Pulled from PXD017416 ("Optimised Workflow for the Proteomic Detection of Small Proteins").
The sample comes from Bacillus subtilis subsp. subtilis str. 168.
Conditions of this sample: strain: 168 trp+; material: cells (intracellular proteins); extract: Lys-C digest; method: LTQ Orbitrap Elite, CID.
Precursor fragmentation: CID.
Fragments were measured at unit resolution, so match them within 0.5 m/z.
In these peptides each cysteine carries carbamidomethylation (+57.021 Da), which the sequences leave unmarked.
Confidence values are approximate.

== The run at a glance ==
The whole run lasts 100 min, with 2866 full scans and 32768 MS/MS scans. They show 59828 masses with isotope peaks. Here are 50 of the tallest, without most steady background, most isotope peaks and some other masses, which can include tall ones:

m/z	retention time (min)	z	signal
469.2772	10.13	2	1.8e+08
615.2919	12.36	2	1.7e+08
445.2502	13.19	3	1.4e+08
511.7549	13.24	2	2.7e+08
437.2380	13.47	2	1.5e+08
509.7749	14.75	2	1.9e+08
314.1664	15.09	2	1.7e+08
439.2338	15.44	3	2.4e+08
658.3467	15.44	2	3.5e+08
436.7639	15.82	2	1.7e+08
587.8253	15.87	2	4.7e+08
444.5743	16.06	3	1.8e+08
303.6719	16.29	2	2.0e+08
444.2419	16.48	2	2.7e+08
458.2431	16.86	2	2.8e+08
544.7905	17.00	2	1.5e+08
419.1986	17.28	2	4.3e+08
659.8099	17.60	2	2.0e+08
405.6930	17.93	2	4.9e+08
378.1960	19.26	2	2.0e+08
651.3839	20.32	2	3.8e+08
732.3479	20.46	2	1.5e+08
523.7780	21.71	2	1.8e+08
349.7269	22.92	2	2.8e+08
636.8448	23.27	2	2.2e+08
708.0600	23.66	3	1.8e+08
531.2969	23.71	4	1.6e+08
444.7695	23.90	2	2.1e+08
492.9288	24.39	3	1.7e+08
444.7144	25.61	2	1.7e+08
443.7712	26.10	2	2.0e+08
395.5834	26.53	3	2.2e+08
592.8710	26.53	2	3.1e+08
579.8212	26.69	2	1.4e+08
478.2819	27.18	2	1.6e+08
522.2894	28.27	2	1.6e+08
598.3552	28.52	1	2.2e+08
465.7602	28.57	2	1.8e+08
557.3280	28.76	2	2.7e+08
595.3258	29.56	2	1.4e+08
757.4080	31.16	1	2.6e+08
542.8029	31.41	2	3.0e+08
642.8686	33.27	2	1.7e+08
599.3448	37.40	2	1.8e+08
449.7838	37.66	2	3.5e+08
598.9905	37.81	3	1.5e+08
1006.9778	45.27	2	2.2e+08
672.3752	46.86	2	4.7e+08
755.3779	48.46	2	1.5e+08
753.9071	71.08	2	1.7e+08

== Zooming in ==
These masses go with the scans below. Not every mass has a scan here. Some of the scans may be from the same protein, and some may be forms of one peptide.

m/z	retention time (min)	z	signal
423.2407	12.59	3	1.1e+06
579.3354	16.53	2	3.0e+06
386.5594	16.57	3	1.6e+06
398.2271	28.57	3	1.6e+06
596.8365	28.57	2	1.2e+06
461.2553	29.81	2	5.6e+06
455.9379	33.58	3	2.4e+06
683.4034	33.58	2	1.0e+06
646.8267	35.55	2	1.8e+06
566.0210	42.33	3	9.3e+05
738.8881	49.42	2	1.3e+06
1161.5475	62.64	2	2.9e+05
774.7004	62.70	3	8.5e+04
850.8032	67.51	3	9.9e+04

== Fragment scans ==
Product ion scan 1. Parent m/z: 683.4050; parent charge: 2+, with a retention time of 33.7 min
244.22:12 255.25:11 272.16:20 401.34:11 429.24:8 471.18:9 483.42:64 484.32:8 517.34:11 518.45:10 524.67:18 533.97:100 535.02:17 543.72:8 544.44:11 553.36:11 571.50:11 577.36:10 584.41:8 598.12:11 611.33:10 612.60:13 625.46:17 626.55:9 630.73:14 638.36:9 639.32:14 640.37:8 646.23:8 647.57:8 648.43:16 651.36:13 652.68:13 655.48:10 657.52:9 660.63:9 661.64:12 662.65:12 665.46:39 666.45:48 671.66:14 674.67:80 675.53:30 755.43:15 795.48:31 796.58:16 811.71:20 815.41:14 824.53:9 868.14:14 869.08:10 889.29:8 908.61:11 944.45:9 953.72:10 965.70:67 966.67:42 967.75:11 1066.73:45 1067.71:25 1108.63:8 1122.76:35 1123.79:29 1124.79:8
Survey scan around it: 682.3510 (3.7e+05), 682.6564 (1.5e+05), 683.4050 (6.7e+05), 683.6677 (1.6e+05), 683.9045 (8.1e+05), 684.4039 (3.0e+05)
Marked peaks: {"y2": 244.22, "y4": 429.24, "y7": 755.43, "y9": 965.70, "y9^2": 483.42, "y10": 1066.73, "y10^2": 533.97, "b3": 401.34, "b5": 611.33, "b7": 824.53, "b10": 1122.76, "a2": 272.16, "prec-18^2": 674.67, "y9 M+1": 966.67, "y10 M+1": 1067.71, "b10 M+1": 1123.79}
Sequence: WITPLGRLGQPK
Confidence: almost certain, 99%
Protein: Uncharacterized oxidoreductase YxbG (yxbG, P46331)

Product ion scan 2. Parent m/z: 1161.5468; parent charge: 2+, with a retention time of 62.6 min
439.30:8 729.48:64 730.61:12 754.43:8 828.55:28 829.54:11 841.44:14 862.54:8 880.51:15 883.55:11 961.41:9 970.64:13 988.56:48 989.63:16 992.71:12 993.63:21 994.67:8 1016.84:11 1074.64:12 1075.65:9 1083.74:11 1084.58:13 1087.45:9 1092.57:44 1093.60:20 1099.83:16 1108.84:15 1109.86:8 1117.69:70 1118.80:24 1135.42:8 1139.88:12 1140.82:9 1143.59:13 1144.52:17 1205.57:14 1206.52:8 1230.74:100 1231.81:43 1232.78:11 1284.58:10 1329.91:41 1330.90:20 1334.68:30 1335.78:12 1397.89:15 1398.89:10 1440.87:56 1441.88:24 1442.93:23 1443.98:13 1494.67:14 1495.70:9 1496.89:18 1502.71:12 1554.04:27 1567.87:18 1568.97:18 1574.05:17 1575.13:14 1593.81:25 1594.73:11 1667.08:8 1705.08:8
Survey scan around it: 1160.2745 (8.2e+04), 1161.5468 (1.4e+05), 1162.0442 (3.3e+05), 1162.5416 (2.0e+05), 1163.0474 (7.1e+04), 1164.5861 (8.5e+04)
Marked peaks: {"y7": 729.48, "y8": 828.55, "y9": 988.56, "y10": 1117.69, "y11": 1230.74, "y12": 1329.91, "y13": 1442.93, "y14": 1574.05, "y15": 1705.08, "b8": 880.51, "b9": 993.63, "b10": 1092.57, "b11": 1205.57, "b12": 1334.68, "b13": 1494.67, "b14": 1593.81, "y9-18": 970.64, "b10-18": 1074.64, "y7 M+1": 730.61, "y8 M+1": 829.54, "y9 M+1": 989.63, "b9 M+1": 994.67, "b10-18 M+1": 1075.65, "b10 M+1": 1093.60, "y10 M+1": 1118.80, "b11 M+1": 1206.52, "y11 M+1": 1231.81, "y12 M+1": 1330.90, "b12 M+1": 1335.78, "y13 M+1": 1443.98, "b13 M+1": 1495.70, "y14 M+1": 1575.13, "b14 M+1": 1594.73}
Sequence: CEEAGAMMLVLECVPAELTAK
Confidence: almost certain, 99%
Protein: 3-methyl-2-oxobutanoate hydroxymethyltransferase (panB, P52996)

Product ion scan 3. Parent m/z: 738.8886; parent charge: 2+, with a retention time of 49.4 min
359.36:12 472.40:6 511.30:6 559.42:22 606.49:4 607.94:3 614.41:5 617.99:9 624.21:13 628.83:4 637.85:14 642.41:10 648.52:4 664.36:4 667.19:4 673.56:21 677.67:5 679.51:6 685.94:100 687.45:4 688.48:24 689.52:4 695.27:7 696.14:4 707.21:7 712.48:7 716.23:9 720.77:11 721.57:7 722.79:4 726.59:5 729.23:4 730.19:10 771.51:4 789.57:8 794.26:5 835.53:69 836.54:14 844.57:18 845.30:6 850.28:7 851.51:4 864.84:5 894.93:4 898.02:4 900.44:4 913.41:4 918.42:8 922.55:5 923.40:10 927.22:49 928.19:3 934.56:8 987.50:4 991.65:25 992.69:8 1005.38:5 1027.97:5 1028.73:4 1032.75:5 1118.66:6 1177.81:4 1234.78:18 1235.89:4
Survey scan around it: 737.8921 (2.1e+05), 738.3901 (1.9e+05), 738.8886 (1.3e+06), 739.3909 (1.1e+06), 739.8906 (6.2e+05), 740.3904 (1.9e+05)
Marked peaks: {"y3": 359.36, "y4": 472.40, "y5": 559.42, "y6": 688.48, "y7": 835.53, "y8": 934.56, "y9": 991.65, "y11": 1177.81, "y12": 1234.78, "y12^2": 617.99, "b7": 642.41, "b8": 789.57, "b9": 918.42, "b11": 1118.66, "b12^2": 637.85, "b8-18": 771.51, "b9-18": 900.44, "b10-18": 987.50, "a7": 614.41, "b13^2 or y13-18^2": 673.56, "prec-18^2": 730.19, "y6 M+1": 689.52, "y7 M+1": 836.54, "y9 M+1": 992.69, "y12 M+1": 1235.89}
Sequence: LEGGEGVFESIRAL
Confidence: almost certain, 99%
Protein: 3-methyl-2-oxobutanoate hydroxymethyltransferase (panB, P52996)

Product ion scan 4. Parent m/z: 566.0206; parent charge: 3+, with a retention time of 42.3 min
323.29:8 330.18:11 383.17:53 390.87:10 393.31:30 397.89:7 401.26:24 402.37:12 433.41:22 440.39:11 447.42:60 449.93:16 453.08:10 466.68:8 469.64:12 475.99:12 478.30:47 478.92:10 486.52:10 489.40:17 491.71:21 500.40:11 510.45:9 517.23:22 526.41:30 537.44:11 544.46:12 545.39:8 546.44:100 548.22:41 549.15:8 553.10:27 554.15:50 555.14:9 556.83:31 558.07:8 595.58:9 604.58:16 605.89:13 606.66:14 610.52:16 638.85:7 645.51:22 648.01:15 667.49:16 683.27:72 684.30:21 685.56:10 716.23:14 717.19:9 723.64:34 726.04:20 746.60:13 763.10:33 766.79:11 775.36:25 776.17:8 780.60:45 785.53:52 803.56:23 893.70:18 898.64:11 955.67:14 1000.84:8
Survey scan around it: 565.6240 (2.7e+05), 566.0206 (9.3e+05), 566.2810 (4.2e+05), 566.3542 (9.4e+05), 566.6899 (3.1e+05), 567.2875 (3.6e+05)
Marked peaks: {"y5": 489.40, "y6": 546.44, "y7": 645.51, "y8": 746.60, "y9": 803.56, "b4": 440.39, "b6": 610.52, "b7": 723.64, "b8": 780.60, "b8^2": 390.87, "b9": 893.70, "b9^2": 447.42, "b10^2": 475.99, "b11^2": 526.41, "b13^2": 604.58, "b14^2": 648.01, "b16^2": 726.04, "b13-18^2": 595.58, "b14-18^2": 638.85, "b3-18 or y7^2": 323.29}
Sequence: AIRVGLLGLGTVGSGVVK
Confidence: almost certain, 99%
Protein: Homoserine dehydrogenase (hom, P19582)

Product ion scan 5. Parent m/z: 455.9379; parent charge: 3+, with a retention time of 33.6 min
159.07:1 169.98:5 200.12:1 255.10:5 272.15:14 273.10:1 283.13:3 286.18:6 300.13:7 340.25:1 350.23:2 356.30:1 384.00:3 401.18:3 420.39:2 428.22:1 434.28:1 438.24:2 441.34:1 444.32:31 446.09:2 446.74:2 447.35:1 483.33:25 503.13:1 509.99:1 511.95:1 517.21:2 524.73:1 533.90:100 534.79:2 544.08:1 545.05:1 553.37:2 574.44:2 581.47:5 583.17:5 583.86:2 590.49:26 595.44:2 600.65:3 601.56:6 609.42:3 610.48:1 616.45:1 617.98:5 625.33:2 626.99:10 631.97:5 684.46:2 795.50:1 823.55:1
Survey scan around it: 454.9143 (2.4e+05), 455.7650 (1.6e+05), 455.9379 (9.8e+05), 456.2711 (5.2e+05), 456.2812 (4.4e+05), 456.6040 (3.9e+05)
The same neutral mass as scan 1, in a different charge state and at about the same time. Shared peaks include scan 1's b3, y9^2 and y10^2.
Marked peaks: {"y9^2": 483.33, "y10^2": 533.90, "y11^2": 590.49, "b2": 300.13, "b3": 401.18, "y11-18^2": 581.47, "a2": 272.15}
Sequence: WITPLGRLGQPK
Confidence: almost certain, 99%
Protein: Uncharacterized oxidoreductase YxbG (yxbG, P46331)

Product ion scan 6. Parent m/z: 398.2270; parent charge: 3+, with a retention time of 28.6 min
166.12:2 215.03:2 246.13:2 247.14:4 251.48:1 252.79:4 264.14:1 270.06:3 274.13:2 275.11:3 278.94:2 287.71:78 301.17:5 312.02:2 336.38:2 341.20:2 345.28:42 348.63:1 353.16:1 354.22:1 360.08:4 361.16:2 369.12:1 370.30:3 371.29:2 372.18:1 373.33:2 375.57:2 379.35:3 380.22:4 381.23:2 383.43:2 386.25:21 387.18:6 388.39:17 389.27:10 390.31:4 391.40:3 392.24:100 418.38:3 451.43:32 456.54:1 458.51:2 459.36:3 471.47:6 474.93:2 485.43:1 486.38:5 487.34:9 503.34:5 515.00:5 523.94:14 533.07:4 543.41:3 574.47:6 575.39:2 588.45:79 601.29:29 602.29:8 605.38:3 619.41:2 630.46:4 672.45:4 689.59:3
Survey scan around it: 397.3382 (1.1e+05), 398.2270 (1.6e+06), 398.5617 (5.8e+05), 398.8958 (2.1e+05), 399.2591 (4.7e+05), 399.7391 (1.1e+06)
Marked peaks: {"y4": 503.34, "y5": 574.47, "y5^2": 287.71, "y6^2": 345.28, "y8^2": 451.43, "b5": 619.41, "b2-18": 274.13, "b3-17": 388.39, "b4-17": 487.34, "b5-18": 601.29, "b9^2 or y9-18^2": 523.94, "prec-18^3": 392.24, "y5 M+1": 575.39, "b5-18 M+1": 602.29}
Sequence: QYLVDALRSK
Confidence: almost certain, 99%
Protein: Homoserine dehydrogenase (hom, P19582)

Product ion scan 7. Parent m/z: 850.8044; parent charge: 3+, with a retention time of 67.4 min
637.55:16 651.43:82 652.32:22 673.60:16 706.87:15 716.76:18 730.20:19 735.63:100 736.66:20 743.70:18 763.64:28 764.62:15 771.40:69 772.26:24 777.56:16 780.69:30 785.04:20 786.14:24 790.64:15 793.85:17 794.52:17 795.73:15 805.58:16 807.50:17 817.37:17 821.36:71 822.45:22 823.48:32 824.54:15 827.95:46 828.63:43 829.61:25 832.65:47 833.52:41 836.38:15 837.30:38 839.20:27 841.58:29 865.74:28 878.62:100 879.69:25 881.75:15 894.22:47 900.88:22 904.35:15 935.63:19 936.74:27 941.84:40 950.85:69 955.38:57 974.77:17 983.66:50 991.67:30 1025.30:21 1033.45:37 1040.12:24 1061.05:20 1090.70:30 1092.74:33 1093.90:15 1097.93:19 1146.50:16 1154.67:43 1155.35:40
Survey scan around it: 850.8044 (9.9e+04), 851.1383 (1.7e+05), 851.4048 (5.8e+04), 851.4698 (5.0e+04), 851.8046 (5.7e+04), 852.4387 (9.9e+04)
Marked peaks: {"y6": 651.43, "y9": 878.62, "y10": 991.67, "y11": 1092.74, "y17^2": 881.75, "y18^2": 955.38, "y20^2": 1033.45, "y21^2": 1097.93, "y23^2": 1154.67, "b13^2": 673.60, "b14^2": 730.20, "b15^2": 780.69, "b16^2": 837.30, "b17^2": 865.74, "b18^2": 894.22, "b19^2": 950.85, "b8-18 or b15-18^2": 771.40, "y6 M+1": 652.32, "y9 M+1": 879.69, "y11 M+1": 1093.90}
Sequence: LEGGEGVFESIRALTLGGIPVVSHL
Confidence: almost certain, 99%
Protein: 3-methyl-2-oxobutanoate hydroxymethyltransferase (panB, P52996)

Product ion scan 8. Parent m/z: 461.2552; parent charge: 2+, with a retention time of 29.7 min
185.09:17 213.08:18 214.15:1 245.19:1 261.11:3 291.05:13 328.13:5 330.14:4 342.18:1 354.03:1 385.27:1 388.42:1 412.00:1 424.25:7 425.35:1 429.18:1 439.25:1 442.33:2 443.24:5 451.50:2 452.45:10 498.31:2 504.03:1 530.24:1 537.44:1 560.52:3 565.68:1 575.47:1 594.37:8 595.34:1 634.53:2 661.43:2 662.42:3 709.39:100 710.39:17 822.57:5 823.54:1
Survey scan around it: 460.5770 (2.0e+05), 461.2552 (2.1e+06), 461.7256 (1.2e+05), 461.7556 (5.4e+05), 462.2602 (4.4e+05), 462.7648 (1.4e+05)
Marked peaks: {"y3": 261.11, "y4": 424.25, "y6": 594.37, "y7": 709.39, "y8": 822.57, "b3": 328.13, "b4": 385.27, "b5": 498.31, "b6": 661.43, "a2": 185.09, "b2 or y4^2": 213.08, "prec-18^2": 452.45, "y4 M+1": 425.35, "y6 M+1": 595.34, "y7 M+1": 710.39, "y8 M+1": 823.54}
Sequence: VLDGLYGGK
Confidence: almost certain, 99%
Protein: 3-methyl-2-oxobutanoate hydroxymethyltransferase (panB, P52996)

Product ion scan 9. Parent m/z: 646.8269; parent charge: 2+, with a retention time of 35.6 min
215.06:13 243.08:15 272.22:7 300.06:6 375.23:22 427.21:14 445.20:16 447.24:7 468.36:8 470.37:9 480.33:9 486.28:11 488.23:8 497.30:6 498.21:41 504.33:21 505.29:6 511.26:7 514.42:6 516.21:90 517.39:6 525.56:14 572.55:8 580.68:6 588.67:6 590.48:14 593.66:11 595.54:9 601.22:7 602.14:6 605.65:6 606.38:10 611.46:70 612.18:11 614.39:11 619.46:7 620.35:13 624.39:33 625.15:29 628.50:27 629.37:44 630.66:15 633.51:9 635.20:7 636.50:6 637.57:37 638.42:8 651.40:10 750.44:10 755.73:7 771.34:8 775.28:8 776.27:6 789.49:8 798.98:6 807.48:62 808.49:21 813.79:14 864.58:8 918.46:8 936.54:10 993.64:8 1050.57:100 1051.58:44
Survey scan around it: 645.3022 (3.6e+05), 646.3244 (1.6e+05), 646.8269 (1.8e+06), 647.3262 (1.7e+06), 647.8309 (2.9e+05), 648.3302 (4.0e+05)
Relative to scan 3, the neutral mass is about 184.12 Da lighter. The peaks in common include scan 3's b9. Moved by the same mass: that scan's y5 to 375.23 (y3 here), y6 to 504.33 (y4 here), y7 to 651.40 (y5 here), y8 to 750.44 (y6 here), y9 to 807.48 (y7 here).
Marked peaks: {"y3": 375.23, "y4": 504.33, "y5": 651.40, "y6": 750.44, "y7": 807.48, "y8": 936.54, "y9": 993.64, "y9^2": 497.30, "y10": 1050.57, "y11^2": 590.48, "b2": 243.08, "b3": 300.06, "b5": 486.28, "b9": 918.46, "b7-18": 624.39, "b8-18": 771.34, "a3": 272.22, "a7": 614.39, "b8 or y7-18": 789.49, "prec-18^2": 637.57, "y4 M+1": 505.29, "y7 M+1": 808.49, "y10 M+1": 1051.58}
Sequence: LEGGEGVFESIR
Confidence: almost certain, 99%
Protein: 3-methyl-2-oxobutanoate hydroxymethyltransferase (panB, P52996)

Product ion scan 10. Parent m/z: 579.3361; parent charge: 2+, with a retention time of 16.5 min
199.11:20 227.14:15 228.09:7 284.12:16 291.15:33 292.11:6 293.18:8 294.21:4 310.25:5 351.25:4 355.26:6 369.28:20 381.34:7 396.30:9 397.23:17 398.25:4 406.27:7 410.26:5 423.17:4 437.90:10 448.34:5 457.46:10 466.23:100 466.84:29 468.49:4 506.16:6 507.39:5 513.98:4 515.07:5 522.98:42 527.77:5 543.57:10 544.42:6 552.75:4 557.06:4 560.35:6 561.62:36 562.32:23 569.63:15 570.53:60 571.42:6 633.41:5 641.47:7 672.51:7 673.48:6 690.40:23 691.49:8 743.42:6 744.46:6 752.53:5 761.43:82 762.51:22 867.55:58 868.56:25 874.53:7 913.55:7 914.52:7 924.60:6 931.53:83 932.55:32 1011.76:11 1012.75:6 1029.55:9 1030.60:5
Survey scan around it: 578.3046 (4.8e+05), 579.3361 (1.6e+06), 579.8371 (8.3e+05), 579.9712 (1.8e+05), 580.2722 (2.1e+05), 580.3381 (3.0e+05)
Marked peaks: {"y3": 291.15, "y4": 406.27, "y5": 562.32, "y6": 690.40, "y7": 761.43, "y7^2": 381.34, "y8": 874.53, "y8^2": 437.90, "y9": 931.53, "y9^2": 466.23, "y10^2": 522.98, "b2": 227.14, "b3": 284.12, "b4": 397.23, "b5": 468.49, "b7": 752.53, "b8": 867.55, "b9": 924.60, "y7-18": 743.42, "y7-17": 744.46, "y9-18": 913.55, "y9-17": 914.52, "y9-18^2": 457.46, "a2": 199.11, "a4": 369.28, "prec-18^2": 570.53, "b4 M+1": 398.25, "y6 M+1": 691.49, "y7 M+1": 762.51, "b8 M+1": 868.56, "y9 M+1": 932.55}
Sequence: LIGIAQRDGSK
Confidence: almost certain, 99%
Protein: Homoserine dehydrogenase (hom, P19582)

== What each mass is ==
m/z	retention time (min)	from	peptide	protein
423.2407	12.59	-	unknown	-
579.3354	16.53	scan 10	LIGIAQRDGSK	hom
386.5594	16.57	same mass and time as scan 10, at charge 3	LIGIAQRDGSK	hom
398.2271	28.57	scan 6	QYLVDALRSK	hom
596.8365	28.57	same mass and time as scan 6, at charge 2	QYLVDALRSK	hom
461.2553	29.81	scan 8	VLDGLYGGK	panB
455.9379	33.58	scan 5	WITPLGRLGQPK	yxbG
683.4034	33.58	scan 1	WITPLGRLGQPK	yxbG
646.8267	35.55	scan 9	LEGGEGVFESIR	panB
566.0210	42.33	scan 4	AIRVGLLGLGTVGSGVVK	hom
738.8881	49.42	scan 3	LEGGEGVFESIRAL	panB
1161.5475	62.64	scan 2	CEEAGAMMLVLECVPAELTAK	panB
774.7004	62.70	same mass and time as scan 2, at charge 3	CEEAGAMMLVLECVPAELTAK	panB
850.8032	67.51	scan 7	LEGGEGVFESIRALTLGGIPVVSHL	panB

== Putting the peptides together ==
- Scans 2, 3, 7, 8 and 9: 5 peptides of 3-methyl-2-oxobutanoate hydroxymethyltransferase (panB, P52996). These scans cover residues 113-137, 170-190 and 269-277 of its 277 residues.
- Scans 4, 6 and 10: 3 peptides of Homoserine dehydrogenase (hom, P19582). These scans cover residues 3-20, 88-97 and 248-258 of its 433 residues.